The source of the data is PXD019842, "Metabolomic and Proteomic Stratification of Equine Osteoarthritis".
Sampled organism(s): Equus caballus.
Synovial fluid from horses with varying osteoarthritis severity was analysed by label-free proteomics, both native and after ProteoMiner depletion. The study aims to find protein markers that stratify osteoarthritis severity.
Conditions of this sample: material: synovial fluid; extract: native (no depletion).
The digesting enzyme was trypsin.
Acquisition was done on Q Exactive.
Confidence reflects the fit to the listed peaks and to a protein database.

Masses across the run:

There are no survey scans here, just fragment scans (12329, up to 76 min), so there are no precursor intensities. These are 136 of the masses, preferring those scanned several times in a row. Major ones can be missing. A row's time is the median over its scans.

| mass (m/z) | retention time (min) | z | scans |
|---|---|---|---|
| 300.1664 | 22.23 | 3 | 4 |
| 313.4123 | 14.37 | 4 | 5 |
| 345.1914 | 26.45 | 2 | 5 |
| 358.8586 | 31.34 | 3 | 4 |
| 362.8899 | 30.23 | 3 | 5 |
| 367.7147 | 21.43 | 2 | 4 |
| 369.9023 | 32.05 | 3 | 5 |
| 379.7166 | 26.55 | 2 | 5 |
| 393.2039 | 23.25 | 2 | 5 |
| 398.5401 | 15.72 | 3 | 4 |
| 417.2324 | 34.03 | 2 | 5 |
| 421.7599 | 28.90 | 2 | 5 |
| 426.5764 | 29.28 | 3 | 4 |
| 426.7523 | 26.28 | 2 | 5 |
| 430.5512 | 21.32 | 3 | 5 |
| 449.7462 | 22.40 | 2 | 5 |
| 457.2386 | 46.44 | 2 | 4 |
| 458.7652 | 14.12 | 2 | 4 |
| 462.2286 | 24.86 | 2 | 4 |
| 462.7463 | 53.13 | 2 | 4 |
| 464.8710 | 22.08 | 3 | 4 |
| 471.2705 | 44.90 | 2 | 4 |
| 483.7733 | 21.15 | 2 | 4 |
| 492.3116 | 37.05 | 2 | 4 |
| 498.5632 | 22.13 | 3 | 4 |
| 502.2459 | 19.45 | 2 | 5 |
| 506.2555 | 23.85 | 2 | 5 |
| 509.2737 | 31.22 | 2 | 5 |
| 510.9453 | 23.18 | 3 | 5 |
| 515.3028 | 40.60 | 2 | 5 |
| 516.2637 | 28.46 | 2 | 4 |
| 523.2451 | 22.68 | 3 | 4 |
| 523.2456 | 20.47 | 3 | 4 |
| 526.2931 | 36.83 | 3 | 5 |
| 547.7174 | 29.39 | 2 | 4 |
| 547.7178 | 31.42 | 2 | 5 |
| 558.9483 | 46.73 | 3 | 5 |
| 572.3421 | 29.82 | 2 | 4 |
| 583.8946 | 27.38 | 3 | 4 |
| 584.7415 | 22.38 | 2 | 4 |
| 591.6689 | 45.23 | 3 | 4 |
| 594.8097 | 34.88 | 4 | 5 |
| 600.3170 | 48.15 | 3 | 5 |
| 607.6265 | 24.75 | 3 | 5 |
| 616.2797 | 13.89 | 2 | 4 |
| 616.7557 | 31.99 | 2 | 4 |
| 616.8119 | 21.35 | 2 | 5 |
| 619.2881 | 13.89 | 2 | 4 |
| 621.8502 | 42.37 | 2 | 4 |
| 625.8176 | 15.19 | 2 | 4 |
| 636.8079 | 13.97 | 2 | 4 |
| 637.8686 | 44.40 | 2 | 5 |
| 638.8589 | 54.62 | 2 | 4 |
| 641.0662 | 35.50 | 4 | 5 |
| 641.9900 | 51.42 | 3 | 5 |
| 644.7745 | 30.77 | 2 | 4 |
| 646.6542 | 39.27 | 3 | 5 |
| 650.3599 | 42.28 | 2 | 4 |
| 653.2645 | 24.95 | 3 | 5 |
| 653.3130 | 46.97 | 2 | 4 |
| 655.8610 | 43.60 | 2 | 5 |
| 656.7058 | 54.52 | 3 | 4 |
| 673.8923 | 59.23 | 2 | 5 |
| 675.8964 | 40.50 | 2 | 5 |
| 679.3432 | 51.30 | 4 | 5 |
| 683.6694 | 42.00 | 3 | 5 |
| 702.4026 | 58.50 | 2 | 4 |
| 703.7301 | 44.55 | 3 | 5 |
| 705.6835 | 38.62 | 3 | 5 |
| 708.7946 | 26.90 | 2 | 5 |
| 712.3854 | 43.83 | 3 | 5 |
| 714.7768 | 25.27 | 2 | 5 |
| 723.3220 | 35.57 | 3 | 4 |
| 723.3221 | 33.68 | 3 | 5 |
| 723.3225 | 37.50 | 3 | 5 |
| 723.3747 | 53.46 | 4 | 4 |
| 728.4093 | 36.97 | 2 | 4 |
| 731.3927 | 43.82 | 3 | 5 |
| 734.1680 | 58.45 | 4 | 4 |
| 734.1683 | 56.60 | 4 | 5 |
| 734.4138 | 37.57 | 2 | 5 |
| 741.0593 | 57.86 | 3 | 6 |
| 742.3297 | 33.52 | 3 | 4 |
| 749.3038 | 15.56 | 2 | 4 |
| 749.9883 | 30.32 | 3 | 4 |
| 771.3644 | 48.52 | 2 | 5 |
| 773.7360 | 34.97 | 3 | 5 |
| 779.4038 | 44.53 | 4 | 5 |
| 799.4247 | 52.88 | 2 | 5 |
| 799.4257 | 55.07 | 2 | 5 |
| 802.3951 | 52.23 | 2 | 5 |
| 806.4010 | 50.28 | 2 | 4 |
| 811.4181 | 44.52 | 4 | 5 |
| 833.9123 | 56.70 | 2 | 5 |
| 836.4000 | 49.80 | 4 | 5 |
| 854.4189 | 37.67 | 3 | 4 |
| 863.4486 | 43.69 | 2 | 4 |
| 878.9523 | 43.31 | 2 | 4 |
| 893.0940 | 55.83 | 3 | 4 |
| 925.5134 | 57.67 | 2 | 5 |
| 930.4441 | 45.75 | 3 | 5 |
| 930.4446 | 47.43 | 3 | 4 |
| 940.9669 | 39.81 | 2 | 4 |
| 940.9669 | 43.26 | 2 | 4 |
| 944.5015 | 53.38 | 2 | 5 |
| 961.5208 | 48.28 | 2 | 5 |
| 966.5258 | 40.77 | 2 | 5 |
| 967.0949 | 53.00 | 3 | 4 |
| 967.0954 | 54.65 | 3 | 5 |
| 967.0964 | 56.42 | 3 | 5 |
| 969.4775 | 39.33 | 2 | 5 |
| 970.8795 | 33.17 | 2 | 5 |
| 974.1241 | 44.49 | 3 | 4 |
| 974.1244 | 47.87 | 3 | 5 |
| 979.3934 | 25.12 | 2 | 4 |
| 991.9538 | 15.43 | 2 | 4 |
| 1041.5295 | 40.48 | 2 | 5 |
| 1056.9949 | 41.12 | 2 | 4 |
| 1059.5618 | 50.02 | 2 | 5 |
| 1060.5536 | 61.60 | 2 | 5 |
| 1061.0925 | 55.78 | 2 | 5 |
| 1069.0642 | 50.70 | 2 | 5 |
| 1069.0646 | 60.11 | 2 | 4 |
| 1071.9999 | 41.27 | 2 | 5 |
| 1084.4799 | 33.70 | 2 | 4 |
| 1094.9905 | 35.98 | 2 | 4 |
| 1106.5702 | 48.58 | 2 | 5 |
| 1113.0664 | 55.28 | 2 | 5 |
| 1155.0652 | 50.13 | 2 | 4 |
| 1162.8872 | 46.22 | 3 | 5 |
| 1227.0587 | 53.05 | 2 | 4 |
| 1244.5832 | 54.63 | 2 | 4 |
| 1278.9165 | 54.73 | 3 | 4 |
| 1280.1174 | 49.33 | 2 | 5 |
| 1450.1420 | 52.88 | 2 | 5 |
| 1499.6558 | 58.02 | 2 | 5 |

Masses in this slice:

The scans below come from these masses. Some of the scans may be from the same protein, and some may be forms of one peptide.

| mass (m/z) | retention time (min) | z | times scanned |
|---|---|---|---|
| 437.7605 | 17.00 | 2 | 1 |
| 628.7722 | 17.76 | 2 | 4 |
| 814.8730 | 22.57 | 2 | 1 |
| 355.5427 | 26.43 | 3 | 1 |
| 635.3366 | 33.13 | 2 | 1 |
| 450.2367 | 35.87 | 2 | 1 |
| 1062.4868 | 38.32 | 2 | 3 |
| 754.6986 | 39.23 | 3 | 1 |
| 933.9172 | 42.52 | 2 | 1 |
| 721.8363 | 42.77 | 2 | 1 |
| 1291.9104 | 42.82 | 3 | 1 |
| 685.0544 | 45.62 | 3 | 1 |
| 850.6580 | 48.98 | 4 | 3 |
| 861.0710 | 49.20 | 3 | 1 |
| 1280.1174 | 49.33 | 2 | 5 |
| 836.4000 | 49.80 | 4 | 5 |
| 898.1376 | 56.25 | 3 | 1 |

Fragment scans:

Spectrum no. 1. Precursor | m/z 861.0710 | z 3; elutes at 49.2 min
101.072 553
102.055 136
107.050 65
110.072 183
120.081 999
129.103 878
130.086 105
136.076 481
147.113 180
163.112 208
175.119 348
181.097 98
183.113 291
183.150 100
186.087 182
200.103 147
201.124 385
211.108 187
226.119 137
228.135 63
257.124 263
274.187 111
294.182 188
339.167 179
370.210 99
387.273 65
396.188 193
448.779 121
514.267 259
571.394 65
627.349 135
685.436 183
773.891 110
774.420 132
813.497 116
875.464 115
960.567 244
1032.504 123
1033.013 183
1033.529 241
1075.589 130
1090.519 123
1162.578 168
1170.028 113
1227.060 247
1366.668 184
Interpretation: KNC(+57.02)DLFEEVGEYDFQNALIVR with a sodium ion in place of a proton (+21.982 Da) (unlocalised) (prob. 90%)
From: Albumin (ALB, P35747)
Peak assignments: immonium Q 101.072 | immonium E 102.055 | immonium F 120.081 | immonium Y 136.076 | y1 175.119 | b2-NH3 226.119 | y2 274.187 | y3 387.273 | y5 571.394 | y6 685.436 | y7 813.497 | y8 960.567 | y17^2+ 1032.504 | y17^2+ iso1 1033.013 | y9 1075.589 | y19^2+ 1170.028 | y20^2+ 1227.060

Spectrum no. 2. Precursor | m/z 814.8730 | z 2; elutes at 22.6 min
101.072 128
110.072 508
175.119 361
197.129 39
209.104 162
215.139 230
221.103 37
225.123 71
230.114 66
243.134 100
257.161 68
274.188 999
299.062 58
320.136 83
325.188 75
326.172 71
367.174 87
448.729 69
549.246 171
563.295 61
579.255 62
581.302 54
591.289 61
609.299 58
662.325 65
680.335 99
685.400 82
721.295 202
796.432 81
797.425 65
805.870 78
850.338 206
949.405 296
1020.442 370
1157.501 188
Interpretation: Q(+0.98)LTQHAVEGDC(+57.02)DVR (prob. 75%); QLTQ(+0.98)HAVEGDC(+57.02)DVR (prob. 20%)
From: Alpha-2-HS-glycoprotein (AHSG, A0A5F5Q0V8)
Peak assignments for the leading candidate: immonium Q 101.072 | immonium H 110.072 | y1 175.119 | internal HA 209.104 | a2 215.139 | b2-H2O 225.123 | internal TQ 230.114 | b2 243.134 | y2-NH3 257.161 | y2 274.188 | b3-H2O 326.172 | internal TQH 367.174 | y4 549.246 | y10^2+ 579.255 | a5 581.302 | b5-H2O 591.289 | b5 609.299 | b6-H2O 662.325 | b6 680.335 | y6 721.295 | precursor-H2O^2+ 805.870 | y7 850.338 | y8 949.405 | y9 1020.442 | y10 1157.501

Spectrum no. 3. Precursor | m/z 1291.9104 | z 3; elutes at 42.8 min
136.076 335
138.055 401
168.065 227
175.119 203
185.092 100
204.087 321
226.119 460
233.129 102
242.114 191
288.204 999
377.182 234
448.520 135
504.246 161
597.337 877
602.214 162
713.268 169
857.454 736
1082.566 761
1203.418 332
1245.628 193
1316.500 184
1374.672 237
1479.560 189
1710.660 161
Interpretation: HSC(+57.02)QAEC(+57.02)SNELYTEPSGYVSSLEYPQPYPPDLR (prob. 90%)
From: Complement C1r subcomponent (C1R, F6Z5L1)
Peak assignments: immonium Y 136.076 | y1 175.119 | internal PS 185.092 | internal PQ 226.119 | internal PSG 242.114 | y2 288.204 | internal PSGYV 504.246 | y5 597.337 | b10^2+ 602.214 | b6 713.268 | y7 857.454 | y9 1082.566 | b10 1203.418 | y10 1245.628 | b11 1316.500 | y11 1374.672 | b12 1479.560

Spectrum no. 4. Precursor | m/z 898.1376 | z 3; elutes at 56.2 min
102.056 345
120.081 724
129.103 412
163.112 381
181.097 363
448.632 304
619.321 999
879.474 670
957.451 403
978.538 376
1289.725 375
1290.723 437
Interpretation: AADKAELEEIAFDPTLVFIPAEFR (prob. 60%); another sequence or form (prob. 40%)
From: Collagen alpha-3(VI) chain (COL6A3, A0A5F5PTP6), if the peptide is right
Peak assignments: immonium E 102.056 | immonium F 120.081 | y5 619.321 | y7 879.474 | b9 957.451 | y8 978.538 | y11 1289.725 | y11 iso1 1290.723

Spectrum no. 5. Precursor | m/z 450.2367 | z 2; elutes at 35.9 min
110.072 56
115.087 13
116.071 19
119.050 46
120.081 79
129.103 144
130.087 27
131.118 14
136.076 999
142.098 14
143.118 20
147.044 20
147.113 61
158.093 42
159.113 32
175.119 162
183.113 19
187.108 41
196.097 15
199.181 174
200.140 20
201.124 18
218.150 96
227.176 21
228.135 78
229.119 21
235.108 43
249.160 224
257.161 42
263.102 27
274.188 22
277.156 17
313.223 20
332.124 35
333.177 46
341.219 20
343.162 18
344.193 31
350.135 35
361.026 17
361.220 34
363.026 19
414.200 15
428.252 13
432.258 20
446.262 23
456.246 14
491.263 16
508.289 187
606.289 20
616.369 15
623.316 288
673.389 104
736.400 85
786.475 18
Interpretation: YLDFSVR (prob. 99%)
From: Histidine-rich glycoprotein (hrg, A0A915VF08)
Peak assignments: immonium F 120.081 | immonium Y 136.076 | y1-NH3 158.093 | internal SV-CO 159.113 | y1 175.119 | internal SV 187.108 | internal LD-CO 201.124 | internal LD 229.119 | internal FS 235.108 | a2 249.160 | y2-NH3 257.161 | internal DF 263.102 | y2 274.188 | b2 277.156 | internal DFS-H2O 332.124 | y3-NH3 344.193 | internal DFS 350.135 | y3 361.220 | y4-NH3 491.263 | y4 508.289 | y5-NH3 606.289 | y5 623.316 | y6 736.400

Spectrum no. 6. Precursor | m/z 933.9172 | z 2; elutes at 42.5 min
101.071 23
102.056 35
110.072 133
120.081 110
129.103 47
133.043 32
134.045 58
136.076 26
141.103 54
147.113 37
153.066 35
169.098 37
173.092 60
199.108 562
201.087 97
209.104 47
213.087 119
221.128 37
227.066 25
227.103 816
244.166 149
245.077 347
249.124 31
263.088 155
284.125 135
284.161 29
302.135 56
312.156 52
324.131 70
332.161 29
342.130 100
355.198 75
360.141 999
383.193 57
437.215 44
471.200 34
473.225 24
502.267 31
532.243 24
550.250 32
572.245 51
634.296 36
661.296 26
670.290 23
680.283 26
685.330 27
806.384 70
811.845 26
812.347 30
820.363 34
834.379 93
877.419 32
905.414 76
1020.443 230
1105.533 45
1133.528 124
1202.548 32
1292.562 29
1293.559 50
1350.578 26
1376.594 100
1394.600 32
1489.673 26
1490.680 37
Interpretation: AETFTFHADIC(+57.02)TLPED (prob. 99%)
From: Albumin (ALB, P35747)
Peak assignments: immonium E 102.056 | immonium H 110.072 | immonium F 120.081 | immonium C(cam) 133.043 | y1 134.045 | a2 173.092 | internal PE-CO 199.108 | b2 201.087 | internal HA 209.104 | internal TF-CO 221.128 | internal PE 227.103 | y2-H2O 245.077 | internal TF 249.124 | y2 263.088 | b3-H2O 284.125 | b3 302.135 | internal HAD 324.131 | y3-H2O 342.130 | y3 360.141 | internal HADI 437.215 | internal FHAD 471.200 | y4 473.225 | b5-H2O 532.243 | b5 550.250 | a7 806.384 | b7 834.379 | a8 877.419 | b8 905.414 | b9 1020.443 | a10 1105.533 | b10 1133.528 | b11 1293.559 | b12-H2O 1376.594 | b12 1394.600 | b13-H2O 1489.673 | b13-H2O iso1 1490.680

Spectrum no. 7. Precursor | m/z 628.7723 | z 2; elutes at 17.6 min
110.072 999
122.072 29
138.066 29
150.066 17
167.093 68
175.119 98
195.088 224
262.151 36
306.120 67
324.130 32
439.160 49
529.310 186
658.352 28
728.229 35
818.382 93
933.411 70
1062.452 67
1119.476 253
Interpretation: HGEDC(+57.02)EPAVSR (prob. 99%)
From: Histidine-rich glycoprotein (hrg, A0A915VF08)
Peak assignments: immonium H 110.072 | a2 167.093 | y1 175.119 | b2 195.088 | y2 262.151 | b3-H2O 306.120 | b3 324.130 | b4 439.160 | y5 529.310 | y6 658.352 | b6 728.229 | y7 818.382 | y8 933.411 | y9 1062.452 | y10 1119.476

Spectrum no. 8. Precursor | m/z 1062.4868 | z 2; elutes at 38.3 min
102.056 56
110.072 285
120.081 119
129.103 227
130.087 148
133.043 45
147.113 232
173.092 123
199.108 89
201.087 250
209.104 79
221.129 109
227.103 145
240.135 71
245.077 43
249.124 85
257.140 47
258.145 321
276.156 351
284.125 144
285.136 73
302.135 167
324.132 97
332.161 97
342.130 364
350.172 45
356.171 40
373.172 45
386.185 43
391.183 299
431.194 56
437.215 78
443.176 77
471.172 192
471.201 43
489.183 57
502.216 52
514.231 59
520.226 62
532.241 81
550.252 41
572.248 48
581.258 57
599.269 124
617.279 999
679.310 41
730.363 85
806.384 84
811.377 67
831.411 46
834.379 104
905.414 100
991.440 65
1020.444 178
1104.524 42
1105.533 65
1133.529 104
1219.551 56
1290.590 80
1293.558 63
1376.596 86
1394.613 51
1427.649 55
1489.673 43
Compared with scan 6, this peptide measures about 257.14 Da heavier. Shared peaks include scan 6's b3, b5, b7, b8, b9, b10, b11 and b12. Shifted by that mass: scan 6's y1 to 391.183 (y3 here), y2 to 520.226 (y4 here), y3 to 617.279 (y5 here), y4 to 730.363 (y6 here).
Interpretation: AETFTFHADIC(+57.02)TLPEDEK (prob. 99%)
From: Albumin (ALB, P35747)
Peak assignments: immonium E 102.056 | immonium H 110.072 | immonium F 120.081 | y1-H2O 129.103 | y1-NH3 130.087 | immonium C(cam) 133.043 | y1 147.113 | a2 173.092 | internal PE-CO 199.108 | b2 201.087 | internal HA 209.104 | internal TF-CO 221.129 | internal PE 227.103 | internal ED 245.077 | internal TF 249.124 | internal FH-CO 257.140 | y2-H2O 258.145 | y2 276.156 | b3-H2O 284.125 | internal FH 285.136 | b3 302.135 | internal HAD 324.132 | internal TFT-H2O 332.161 | internal PED 342.130 | internal TFT 350.172 | internal FHA 356.171 | y3-H2O 373.172 | internal TFH 386.185 | y3 391.183 | b4-H2O 431.194 | internal HADI 437.215 | internal PEDE 471.172 | internal FHAD 471.201 | y4-H2O 502.216 | y4 520.226 | b5-H2O 532.241 | b5 550.252 | y5-H2O 599.269 | y5 617.279 | b6-H2O 679.310 | y6 730.363 | a7 806.384 | y7 831.411 | b7 834.379 | b8 905.414 | y8 991.440 | b9 1020.444 | y9 1104.524 | a10 1105.533 | b10 1133.529 | y10 1219.551 | y11 1290.590 | b11 1293.558 | b12-H2O 1376.596 | b12 1394.613 | y12 1427.649 | b13-H2O 1489.673

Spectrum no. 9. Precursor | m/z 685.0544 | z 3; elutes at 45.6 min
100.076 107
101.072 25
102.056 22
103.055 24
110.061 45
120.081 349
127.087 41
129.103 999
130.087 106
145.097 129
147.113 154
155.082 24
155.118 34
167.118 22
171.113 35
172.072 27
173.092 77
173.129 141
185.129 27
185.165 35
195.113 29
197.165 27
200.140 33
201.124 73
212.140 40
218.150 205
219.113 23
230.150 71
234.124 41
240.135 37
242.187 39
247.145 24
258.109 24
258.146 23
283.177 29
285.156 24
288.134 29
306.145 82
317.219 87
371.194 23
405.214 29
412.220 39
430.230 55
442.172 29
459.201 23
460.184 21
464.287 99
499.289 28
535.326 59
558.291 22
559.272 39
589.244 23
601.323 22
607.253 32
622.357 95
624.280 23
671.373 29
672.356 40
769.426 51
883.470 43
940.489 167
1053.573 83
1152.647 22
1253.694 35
Interpretation: ATKEQLKTVLGNFSAFVAK via the M+1 peak (prob. 80%); ATKEQ(+0.98)LKTVLGNFSAFVAK (prob. 10%)
From: Albumin (ALB, P35747)
Peak assignments for the leading candidate: immonium Q 101.072 | immonium E 102.056 | immonium F 120.081 | y1-H2O 129.103 | y1-NH3 130.087 | a2 145.097 | y1 147.113 | b2-H2O 155.082 | internal LG 171.113 | internal GN 172.072 | b2 173.092 | y2-H2O 200.140 | y2-NH3 201.124 | internal TK-H2O 212.140 | y2 218.150 | internal AF 219.113 | internal TK 230.150 | internal KE-H2O 240.135 | internal LK 242.187 | internal FV 247.145 | internal EQ 258.109 | internal KE 258.146 | b3-H2O 283.177 | internal LGN 285.156 | internal FSA-H2O 288.134 | internal FSA 306.145 | y3 317.219 | internal EQL 371.194 | internal SAFV 405.214 | b4-H2O 412.220 | b4 430.230 | y4 464.287 | internal KEQL 499.289 | y5 535.326 | b5 558.291 | y6 622.357 | b6 671.373 | y7 769.426 | y8 883.470 | y9 940.489 | y10 1053.573 | y11 1152.647 | y12 1253.694

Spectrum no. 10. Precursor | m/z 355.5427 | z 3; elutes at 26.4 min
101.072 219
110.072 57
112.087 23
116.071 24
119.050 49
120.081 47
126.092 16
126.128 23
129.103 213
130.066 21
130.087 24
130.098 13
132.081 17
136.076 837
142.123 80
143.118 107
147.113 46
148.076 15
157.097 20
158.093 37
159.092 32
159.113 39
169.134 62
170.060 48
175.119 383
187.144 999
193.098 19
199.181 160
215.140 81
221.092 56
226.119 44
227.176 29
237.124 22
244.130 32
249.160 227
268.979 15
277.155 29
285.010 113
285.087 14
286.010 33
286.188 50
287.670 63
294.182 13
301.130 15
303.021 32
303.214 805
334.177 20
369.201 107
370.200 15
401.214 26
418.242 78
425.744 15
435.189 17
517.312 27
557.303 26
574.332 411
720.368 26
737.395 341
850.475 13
Interpretation: TLIYGVN(+0.98)KR (prob. 99%)
From: Immmunoglobulin lambda light chain variable region (IGL, A0A0A1E543)
Peak assignments: immonium R-NH3 112.087 | internal GV-CO 129.103 | immonium Y 136.076 | internal GV 157.097 | y1-NH3 158.093 | y1 175.119 | a2 187.144 | internal YG-CO 193.098 | internal LI-CO 199.181 | b2 215.140 | internal YG 221.092 | internal LI 227.176 | internal N(+0.98)K 244.130 | internal IY-CO 249.160 | internal IY 277.155 | y2-NH3 286.188 | y5^2+ 287.670 | y2 303.214 | internal IYG 334.177 | y6^2+ 369.201 | y3-NH3 401.214 | y3 418.242 | y7^2+ 425.744 | internal YGVN(+0.98) 435.189 | y4 517.312 | y5-NH3 557.303 | y5 574.332 | y6-NH3 720.368 | y6 737.395 | y7 850.475

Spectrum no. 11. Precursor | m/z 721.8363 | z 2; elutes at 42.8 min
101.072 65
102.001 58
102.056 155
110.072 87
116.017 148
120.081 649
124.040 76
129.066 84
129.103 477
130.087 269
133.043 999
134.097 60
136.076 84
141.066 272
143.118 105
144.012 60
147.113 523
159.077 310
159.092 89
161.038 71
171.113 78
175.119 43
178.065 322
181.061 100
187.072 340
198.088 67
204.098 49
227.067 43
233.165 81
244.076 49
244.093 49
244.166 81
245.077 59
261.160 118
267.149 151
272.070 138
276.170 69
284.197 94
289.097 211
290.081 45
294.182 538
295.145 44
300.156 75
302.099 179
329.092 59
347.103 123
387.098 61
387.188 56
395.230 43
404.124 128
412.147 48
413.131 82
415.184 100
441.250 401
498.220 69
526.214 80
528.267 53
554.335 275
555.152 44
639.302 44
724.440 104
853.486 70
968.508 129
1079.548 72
Interpretation: GEC(+57.02)QDEGILFFK (prob. 99%)
From: Hemopexin (HPX, F6X1I8)
Peak assignments: immonium Q 101.072 | immonium E 102.056 | immonium F 120.081 | y1-H2O 129.103 | y1-NH3 130.087 | immonium C(cam) 133.043 | y1 147.113 | a2 159.077 | b2 187.072 | y2-H2O 276.170 | internal GIL 284.197 | y2 294.182 | internal EGI 300.156 | internal DEG 302.099 | b3-H2O 329.092 | b3 347.103 | internal C(+57.02)QD 404.124 | internal DEGI 415.184 | y3 441.250 | y4 554.335 | y6 724.440 | y7 853.486 | y8 968.508 | y9-NH3 1079.548

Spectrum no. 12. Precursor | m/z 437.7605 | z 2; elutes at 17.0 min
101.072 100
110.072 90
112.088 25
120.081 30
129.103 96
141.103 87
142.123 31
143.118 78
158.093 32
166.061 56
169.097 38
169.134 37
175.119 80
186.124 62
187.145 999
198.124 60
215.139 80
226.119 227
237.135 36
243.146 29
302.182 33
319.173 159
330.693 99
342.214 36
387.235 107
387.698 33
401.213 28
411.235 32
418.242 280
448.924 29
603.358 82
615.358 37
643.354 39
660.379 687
Interpretation: TLGK(+57.02)VGSR (prob. 90%)
From: Albumin (ALB, P35747)
Peak assignments: immonium R-NH3 112.088 | y1-NH3 158.093 | y1 175.119 | a2 187.145 | b2 215.139 | internal GK(+57.02) 243.146 | y5^2+ 302.182 | y3 319.173 | y6^2+ 330.693 | internal GK(+57.02)V 342.214 | y7^2+ 387.235 | y4-NH3 401.213 | y4 418.242 | y5 603.358 | y6-NH3 643.354 | y6 660.379

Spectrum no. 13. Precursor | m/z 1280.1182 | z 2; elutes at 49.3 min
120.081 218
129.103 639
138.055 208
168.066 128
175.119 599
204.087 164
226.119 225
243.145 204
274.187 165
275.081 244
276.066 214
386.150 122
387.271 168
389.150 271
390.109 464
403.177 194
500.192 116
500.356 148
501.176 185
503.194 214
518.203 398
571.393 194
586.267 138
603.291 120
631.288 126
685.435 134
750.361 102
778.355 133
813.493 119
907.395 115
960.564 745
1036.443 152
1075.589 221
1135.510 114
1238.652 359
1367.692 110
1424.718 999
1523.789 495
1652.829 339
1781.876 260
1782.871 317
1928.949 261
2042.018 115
Relative to scan 1, this peptide measures about 21.97 Da lighter. Recurring here: that scan's y1, y2, y3, y5, y6, y7, y8 and y9.
Interpretation: KNC(+57.02)DLFEEVGEYDFQNALIVR (prob. 99%)
From: Albumin (ALB, P35747)
Peak assignments: immonium F 120.081 | y1 175.119 | b2-NH3 226.119 | b2 243.145 | y2 274.187 | internal NC(+57.02) 275.081 | internal C(+57.02)D 276.066 | b3-NH3 386.150 | y3 387.271 | internal C(+57.02)DL 389.150 | internal NC(+57.02)D 390.109 | b3 403.177 | b4-H2O 500.192 | y4 500.356 | b4-NH3 501.176 | internal NC(+57.02)DL 503.194 | b4 518.203 | y5 571.393 | a5 603.291 | b5 631.288 | y6 685.435 | a6 750.361 | b6 778.355 | y7 813.493 | b7 907.395 | y8 960.564 | b8 1036.443 | y9 1075.589 | b9 1135.510 | y10 1238.652 | y11 1367.692 | y12 1424.718 | y13 1523.789 | y14 1652.829 | y15 1781.876 | y15 iso1 1782.871 | y16 1928.949 | y17 2042.018

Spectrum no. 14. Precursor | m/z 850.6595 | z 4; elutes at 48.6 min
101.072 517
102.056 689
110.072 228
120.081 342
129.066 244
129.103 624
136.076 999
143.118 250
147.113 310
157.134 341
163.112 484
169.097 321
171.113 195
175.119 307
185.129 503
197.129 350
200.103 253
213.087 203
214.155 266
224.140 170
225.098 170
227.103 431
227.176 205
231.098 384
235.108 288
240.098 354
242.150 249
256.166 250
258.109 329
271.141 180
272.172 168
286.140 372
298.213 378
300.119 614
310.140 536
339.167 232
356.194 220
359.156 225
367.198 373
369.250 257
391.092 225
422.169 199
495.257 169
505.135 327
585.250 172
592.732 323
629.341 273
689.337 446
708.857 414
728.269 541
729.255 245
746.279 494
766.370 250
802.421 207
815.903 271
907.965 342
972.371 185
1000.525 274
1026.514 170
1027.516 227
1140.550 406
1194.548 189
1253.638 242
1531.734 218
Interpretation: QLNC(+57.02)DDPETEQAALLAVDYINSHIH(+57.02)QGYK (prob. 90%)
From: Alpha-2-HS-glycoprotein (AHSG, A0A5F5Q0V8)
Peak assignments: a1 101.072 | immonium E 102.056 | immonium H 110.072 | y1-H2O 129.103 | immonium Y 136.076 | y1 147.113 | a2 214.155 | b2-H2O 224.140 | b2 242.150 | internal AAL 256.166 | internal QAA 271.141 | internal AVD 286.140 | internal ALL 298.213 | b3-NH3 339.167 | b3 356.194 | internal TEQ 359.156 | y3 367.198 | internal AALL 369.250 | internal C(+57.02)DD 391.092 | y4 495.257 | internal NC(+57.02)DD 505.135 | internal PETEQ 585.250 | y5 689.337 | y11^2+ 708.857 | b6-H2O 728.269 | b6-NH3 729.255 | b6 746.279 | y12^2+ 766.370 | y6 802.421 | y13^2+ 815.903 | y15^2+ 907.965 | b8 972.371 | y8 1026.514 | y9 1140.550 | y10 1253.638 | y12 1531.734

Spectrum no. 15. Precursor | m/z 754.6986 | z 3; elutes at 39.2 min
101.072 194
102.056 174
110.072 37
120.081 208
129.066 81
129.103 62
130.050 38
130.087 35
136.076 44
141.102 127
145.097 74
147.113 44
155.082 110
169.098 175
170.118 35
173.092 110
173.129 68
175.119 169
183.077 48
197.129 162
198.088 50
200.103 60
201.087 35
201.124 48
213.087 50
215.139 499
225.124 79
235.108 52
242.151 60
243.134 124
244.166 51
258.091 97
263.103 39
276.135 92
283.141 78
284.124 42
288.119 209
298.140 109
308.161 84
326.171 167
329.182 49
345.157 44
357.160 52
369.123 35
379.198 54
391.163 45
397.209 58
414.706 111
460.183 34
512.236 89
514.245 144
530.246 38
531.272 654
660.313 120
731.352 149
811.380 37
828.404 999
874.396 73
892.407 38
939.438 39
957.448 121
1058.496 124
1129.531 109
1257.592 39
Interpretation: EITADFQSLQATEPAEPC(+57.02)VR (prob. 99%)
From: Cytokine like 1 (CYTL1, F6WCB7)
Peak assignments: immonium Q 101.072 | a1 102.056 | immonium F 120.081 | internal PA-CO 141.102 | internal TA-CO 145.097 | internal TA-H2O 155.082 | internal PA 169.098 | internal TA 173.092 | internal SL-CO 173.129 | y1 175.119 | internal AE-H2O 183.077 | internal QA 200.103 | internal AE 201.087 | internal SL 201.124 | a2 215.139 | b2-H2O 225.124 | internal DF-CO 235.108 | internal LQ 242.151 | b2 243.134 | internal PC(+57.02) 258.091 | internal DF 263.103 | internal FQ 276.135 | internal TAD 288.119 | internal EPA 298.140 | b3-H2O 326.171 | internal QSL 329.182 | internal PC(+57.02)V 357.160 | internal DFQ 391.163 | b4-H2O 397.209 | y7^2+ 414.706 | b5-H2O 512.236 | y4-NH3 514.245 | b5 530.246 | y4 531.272 | y5 660.313 | y6 731.352 | y7-NH3 811.380 | y7 828.404 | b8-H2O 874.396 | b8 892.407 | y8-H2O 939.438 | y8 957.448 | y9 1058.496 | y10 1129.531 | y11 1257.592

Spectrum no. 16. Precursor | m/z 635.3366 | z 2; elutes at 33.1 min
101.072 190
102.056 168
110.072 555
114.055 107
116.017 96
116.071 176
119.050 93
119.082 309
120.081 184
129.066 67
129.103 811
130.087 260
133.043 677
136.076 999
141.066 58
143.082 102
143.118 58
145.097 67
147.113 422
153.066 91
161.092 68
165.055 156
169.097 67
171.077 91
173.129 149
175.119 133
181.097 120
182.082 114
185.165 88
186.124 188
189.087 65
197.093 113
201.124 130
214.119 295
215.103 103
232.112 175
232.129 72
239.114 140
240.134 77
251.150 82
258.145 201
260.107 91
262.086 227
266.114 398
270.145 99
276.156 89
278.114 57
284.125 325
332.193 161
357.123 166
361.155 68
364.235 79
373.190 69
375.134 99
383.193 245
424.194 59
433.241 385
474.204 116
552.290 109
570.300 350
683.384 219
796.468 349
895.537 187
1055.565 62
Interpretation: (+42.01)-ATC(+57.02)VLLHTGQK (prob. 99%)
From: Aldo-keto reductase family 1 member A1 (AKR1A1, K9K2L1)
Peak assignments: immonium Q 101.072 | immonium H 110.072 | b1 114.055 | y1-H2O 129.103 | y1-NH3 130.087 | immonium C(cam) 133.043 | y1 147.113 | b2-H2O 197.093 | b2 215.103 | y2-NH3 258.145 | y3 332.193 | b3-H2O 357.123 | internal TC(+57.02)V 361.155 | internal LLH 364.235 | internal C(+57.02)VL 373.190 | b3 375.134 | internal HTGQ 424.194 | y4 433.241 | b4 474.204 | y5-H2O 552.290 | y5 570.300 | y6 683.384 | y7 796.468 | y8 895.537 | y9 1055.565

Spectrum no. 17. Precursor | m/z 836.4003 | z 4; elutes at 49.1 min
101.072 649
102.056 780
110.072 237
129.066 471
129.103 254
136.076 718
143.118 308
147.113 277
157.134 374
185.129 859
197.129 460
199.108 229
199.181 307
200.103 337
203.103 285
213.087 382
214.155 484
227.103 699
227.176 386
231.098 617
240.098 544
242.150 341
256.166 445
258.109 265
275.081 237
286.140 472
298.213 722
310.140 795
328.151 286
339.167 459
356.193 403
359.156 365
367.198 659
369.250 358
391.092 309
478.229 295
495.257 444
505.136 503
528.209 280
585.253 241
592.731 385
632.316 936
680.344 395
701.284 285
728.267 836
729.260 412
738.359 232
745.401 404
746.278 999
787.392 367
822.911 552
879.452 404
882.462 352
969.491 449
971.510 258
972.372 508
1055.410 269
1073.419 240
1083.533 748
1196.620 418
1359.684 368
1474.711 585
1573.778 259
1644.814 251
Against scan 14, the neutral mass is about 57.04 Da lighter. The peaks in common include scan 14's b2, b3, b6, b8, y1, y3 and y4. Shifted by that mass: that scan's y5 to 632.316, y6 to 745.401, y8 to 969.491, y9 to 1083.533, y10 to 1196.620.
Interpretation: QLNC(+57.02)DDPETEQAALLAVDYINSHIHQGYK (prob. 99%)
From: Alpha-2-HS-glycoprotein (AHSG, A0A5F5Q0V8)
Peak assignments: a1 101.072 | immonium E 102.056 | immonium H 110.072 | y1-H2O 129.103 | immonium Y 136.076 | y1 147.113 | internal AL-CO 157.134 | internal AL 185.129 | internal PE-CO 199.108 | internal LL-CO 199.181 | internal QA 200.103 | internal ET-CO 203.103 | internal DP 213.087 | a2 214.155 | internal PE 227.103 | internal LL 227.176 | internal ET 231.098 | internal EQ-H2O 240.098 | b2 242.150 | internal AAL 256.166 | internal EQ 258.109 | internal NC(+57.02) 275.081 | internal AVD 286.140 | internal ALL 298.213 | internal PET-H2O 310.140 | internal PET 328.151 | b3-NH3 339.167 | b3 356.193 | internal TEQ 359.156 | y3 367.198 | internal AALL 369.250 | internal C(+57.02)DD 391.092 | y4-NH3 478.229 | y4 495.257 | internal NC(+57.02)DD 505.136 | internal PETEQ 585.253 | y5 632.316 | y11^2+ 680.344 | b6-H2O 728.267 | y6 745.401 | b6 746.278 | y13^2+ 787.392 | y14^2+ 822.911 | y15^2+ 879.452 | y7 882.462 | y8 969.491 | y17^2+ 971.510 | b8 972.372 | b9-H2O 1055.410 | b9 1073.419 | y9 1083.533 | y10 1196.620 | y11 1359.684 | y12 1474.711 | y13 1573.778 | y14 1644.814

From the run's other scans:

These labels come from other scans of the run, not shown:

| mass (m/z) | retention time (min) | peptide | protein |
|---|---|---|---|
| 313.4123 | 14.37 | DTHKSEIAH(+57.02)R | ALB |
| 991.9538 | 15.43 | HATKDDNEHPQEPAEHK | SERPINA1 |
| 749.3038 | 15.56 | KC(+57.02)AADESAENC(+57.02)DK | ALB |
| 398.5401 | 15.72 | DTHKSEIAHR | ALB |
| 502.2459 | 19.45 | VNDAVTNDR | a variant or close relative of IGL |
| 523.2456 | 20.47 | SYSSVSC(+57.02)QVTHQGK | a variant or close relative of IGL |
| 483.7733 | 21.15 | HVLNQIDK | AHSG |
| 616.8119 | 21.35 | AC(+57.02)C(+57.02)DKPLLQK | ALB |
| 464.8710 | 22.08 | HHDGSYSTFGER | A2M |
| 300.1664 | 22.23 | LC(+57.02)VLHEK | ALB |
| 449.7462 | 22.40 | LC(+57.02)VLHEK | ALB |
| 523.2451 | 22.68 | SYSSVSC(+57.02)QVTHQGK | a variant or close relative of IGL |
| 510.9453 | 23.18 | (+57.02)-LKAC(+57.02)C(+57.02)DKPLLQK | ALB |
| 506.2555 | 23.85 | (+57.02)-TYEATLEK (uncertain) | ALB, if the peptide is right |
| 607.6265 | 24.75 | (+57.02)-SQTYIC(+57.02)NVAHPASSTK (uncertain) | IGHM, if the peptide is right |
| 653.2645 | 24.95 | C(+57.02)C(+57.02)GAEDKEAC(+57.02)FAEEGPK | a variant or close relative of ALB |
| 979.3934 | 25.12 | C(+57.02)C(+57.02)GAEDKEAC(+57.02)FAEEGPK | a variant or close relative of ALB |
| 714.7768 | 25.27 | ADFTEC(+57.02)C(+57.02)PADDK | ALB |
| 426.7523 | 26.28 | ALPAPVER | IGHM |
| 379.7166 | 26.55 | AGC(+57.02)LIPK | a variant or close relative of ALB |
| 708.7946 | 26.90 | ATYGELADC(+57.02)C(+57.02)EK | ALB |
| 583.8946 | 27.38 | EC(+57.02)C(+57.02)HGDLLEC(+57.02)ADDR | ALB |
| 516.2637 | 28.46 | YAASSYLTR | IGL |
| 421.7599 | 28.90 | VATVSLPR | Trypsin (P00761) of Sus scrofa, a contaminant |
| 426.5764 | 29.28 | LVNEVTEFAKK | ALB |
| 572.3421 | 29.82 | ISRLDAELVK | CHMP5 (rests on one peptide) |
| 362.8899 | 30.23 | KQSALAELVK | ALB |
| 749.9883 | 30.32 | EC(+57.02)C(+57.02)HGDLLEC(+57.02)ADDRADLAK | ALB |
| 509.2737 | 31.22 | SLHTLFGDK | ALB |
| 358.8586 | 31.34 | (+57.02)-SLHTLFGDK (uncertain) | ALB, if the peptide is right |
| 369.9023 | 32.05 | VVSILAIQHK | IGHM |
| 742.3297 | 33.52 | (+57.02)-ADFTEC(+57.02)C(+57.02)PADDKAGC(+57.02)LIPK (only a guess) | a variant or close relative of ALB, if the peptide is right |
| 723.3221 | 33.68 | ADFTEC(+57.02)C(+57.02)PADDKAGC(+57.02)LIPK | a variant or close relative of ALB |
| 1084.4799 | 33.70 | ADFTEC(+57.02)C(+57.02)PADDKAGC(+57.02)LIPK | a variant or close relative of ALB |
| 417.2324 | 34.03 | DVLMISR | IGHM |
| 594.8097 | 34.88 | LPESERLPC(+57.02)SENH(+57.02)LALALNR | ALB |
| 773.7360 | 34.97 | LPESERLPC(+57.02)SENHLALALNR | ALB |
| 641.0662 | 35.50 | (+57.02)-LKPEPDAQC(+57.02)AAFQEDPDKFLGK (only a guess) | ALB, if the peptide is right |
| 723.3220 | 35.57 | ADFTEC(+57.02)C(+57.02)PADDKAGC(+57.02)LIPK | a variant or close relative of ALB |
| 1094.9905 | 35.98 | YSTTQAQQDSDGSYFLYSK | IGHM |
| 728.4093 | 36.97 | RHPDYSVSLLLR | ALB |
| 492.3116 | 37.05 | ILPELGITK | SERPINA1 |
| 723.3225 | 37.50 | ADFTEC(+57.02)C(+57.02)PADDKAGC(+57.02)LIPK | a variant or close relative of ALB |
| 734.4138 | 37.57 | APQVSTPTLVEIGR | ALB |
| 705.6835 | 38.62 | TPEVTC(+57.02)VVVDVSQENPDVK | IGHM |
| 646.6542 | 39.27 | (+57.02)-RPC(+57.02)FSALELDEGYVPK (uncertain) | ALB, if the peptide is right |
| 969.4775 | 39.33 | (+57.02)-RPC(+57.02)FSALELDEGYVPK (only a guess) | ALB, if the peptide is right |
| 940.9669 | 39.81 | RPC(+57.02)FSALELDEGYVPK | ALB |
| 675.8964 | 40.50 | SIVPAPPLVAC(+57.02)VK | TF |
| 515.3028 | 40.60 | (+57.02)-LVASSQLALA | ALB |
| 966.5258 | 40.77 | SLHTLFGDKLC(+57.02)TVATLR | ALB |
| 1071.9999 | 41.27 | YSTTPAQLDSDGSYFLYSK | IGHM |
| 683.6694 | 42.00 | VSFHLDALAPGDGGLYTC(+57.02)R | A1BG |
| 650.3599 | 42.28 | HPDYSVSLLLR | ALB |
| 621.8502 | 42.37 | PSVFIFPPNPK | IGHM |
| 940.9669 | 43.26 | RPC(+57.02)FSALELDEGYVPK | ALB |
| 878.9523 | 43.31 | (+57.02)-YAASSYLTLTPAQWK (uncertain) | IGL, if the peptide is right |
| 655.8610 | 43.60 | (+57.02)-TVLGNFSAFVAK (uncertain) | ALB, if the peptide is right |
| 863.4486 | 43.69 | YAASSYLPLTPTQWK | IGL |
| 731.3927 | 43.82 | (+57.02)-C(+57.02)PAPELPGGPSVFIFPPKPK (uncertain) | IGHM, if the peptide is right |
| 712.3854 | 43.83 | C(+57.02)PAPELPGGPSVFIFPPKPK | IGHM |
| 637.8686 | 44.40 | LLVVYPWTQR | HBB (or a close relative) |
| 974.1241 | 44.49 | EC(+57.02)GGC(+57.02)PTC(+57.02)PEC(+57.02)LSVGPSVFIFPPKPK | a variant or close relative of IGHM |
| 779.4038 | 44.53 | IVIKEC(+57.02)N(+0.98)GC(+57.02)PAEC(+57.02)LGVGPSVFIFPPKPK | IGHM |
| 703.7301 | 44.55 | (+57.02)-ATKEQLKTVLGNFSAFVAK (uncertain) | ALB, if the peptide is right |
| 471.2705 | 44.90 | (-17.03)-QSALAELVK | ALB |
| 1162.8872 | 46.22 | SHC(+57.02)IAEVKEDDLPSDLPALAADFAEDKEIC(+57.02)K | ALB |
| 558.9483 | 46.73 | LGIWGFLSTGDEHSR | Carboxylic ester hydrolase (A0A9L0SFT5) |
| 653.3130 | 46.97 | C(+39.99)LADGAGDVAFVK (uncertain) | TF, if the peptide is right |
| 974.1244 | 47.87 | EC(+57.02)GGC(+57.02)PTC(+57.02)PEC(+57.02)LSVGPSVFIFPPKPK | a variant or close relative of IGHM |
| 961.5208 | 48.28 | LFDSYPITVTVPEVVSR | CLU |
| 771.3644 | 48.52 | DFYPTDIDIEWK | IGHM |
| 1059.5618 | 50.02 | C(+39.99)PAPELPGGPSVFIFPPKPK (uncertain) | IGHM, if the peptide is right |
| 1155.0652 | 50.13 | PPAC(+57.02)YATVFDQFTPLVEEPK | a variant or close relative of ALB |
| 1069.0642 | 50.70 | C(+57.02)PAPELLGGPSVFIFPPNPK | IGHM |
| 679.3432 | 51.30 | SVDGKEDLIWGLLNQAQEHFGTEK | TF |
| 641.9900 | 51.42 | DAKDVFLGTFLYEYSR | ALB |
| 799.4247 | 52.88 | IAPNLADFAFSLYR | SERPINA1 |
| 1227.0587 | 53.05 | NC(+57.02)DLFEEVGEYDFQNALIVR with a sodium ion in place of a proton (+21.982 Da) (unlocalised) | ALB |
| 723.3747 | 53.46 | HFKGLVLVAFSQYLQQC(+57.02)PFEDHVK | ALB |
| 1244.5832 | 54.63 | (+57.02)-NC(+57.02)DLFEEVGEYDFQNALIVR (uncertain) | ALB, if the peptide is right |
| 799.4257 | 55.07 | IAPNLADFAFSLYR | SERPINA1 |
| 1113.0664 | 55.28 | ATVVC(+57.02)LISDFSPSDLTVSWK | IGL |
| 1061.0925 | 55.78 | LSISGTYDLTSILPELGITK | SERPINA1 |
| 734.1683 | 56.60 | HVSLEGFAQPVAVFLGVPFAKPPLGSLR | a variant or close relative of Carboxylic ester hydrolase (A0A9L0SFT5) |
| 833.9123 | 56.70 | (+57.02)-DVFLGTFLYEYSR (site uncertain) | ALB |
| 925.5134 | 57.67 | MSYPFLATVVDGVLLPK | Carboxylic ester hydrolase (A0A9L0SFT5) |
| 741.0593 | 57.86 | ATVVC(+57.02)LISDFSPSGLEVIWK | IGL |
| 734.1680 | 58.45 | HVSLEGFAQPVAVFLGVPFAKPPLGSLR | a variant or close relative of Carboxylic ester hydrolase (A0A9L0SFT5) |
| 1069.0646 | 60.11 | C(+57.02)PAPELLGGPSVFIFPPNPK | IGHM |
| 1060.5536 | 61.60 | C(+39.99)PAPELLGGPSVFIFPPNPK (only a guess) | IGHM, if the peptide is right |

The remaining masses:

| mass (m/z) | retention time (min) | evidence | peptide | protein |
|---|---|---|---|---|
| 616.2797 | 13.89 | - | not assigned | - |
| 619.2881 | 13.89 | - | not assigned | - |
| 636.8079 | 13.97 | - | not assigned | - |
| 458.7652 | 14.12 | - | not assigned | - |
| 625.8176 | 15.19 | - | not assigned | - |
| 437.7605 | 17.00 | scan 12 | TLGK(+57.02)VGSR | ALB |
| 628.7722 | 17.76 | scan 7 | HGEDC(+57.02)EPAVSR | hrg |
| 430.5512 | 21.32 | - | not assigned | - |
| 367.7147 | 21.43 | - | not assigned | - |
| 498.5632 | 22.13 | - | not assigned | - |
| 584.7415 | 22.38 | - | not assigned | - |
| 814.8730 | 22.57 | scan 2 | Q(+0.98)LTQHAVEGDC(+57.02)DVR (site uncertain) | AHSG |
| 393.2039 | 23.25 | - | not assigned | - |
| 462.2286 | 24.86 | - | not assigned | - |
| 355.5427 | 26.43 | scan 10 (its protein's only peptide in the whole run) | TLIYGVN(+0.98)KR | IGL (rests on one peptide) |
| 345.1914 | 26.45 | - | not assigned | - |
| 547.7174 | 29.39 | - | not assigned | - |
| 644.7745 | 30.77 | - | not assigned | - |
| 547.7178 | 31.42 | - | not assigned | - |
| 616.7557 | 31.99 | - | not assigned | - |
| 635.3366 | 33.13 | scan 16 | (+42.01)-ATC(+57.02)VLLHTGQK | AKR1A1 |
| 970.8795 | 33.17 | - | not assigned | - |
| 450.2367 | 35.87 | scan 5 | YLDFSVR | hrg |
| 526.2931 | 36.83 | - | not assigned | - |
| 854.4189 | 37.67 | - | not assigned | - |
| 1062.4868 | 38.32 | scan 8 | AETFTFHADIC(+57.02)TLPEDEK | ALB |
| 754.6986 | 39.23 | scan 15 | EITADFQSLQATEPAEPC(+57.02)VR | CYTL1 |
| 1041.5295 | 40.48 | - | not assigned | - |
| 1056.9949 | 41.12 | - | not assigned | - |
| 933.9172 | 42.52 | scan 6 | AETFTFHADIC(+57.02)TLPED | ALB |
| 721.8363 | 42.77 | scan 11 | GEC(+57.02)QDEGILFFK | HPX |
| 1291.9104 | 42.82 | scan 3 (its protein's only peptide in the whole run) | HSC(+57.02)QAEC(+57.02)SNELYTEPSGYVSSLEYPQPYPPDLR | C1R (rests on one peptide) |
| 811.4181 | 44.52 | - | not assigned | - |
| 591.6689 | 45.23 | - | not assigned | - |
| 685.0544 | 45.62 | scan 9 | ATKEQLKTVLGNFSAFVAK via the M+1 peak (uncertain) | ALB |
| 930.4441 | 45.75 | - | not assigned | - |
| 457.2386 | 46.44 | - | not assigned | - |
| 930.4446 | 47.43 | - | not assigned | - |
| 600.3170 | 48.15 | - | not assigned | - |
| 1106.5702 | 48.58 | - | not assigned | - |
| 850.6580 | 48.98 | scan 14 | QLNC(+57.02)DDPETEQAALLAVDYINSHIH(+57.02)QGYK | AHSG |
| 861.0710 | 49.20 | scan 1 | KNC(+57.02)DLFEEVGEYDFQNALIVR with a sodium ion in place of a proton (+21.982 Da); the site is not settled | ALB |
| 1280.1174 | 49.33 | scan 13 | KNC(+57.02)DLFEEVGEYDFQNALIVR | ALB |
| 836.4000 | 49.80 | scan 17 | QLNC(+57.02)DDPETEQAALLAVDYINSHIHQGYK | AHSG |
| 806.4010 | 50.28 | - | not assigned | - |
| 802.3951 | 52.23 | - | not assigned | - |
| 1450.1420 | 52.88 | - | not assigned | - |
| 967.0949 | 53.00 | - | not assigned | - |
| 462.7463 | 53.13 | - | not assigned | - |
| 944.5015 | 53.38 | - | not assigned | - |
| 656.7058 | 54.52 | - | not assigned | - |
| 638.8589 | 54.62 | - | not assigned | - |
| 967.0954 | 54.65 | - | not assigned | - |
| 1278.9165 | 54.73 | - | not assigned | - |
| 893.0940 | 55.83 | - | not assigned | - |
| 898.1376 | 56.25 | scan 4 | AADKAELEEIAFDPTLVFIPAEFR (uncertain) | COL6A3, if the peptide is right |
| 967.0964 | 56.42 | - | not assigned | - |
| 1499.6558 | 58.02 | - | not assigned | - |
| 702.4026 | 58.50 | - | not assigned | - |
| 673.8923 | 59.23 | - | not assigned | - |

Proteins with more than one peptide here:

- Scans 1, 6, 8, 9, 12 and 13: 5 peptides of Albumin (ALB, P35747). These scans cover residues 413-433, 452-459, 527-544 and 562-580 of its 607 residues.
- Scans 2, 14 and 17: 2 peptides of Alpha-2-HS-glycoprotein (AHSG, A0A5F5Q0V8). These scans cover residues 29-57 and 103-116 of its 363 residues.
- Scans 5 and 7: 2 peptides of Histidine-rich glycoprotein (hrg, A0A915VF08). These scans cover residues 88-98 and 198-204 of its 509 residues.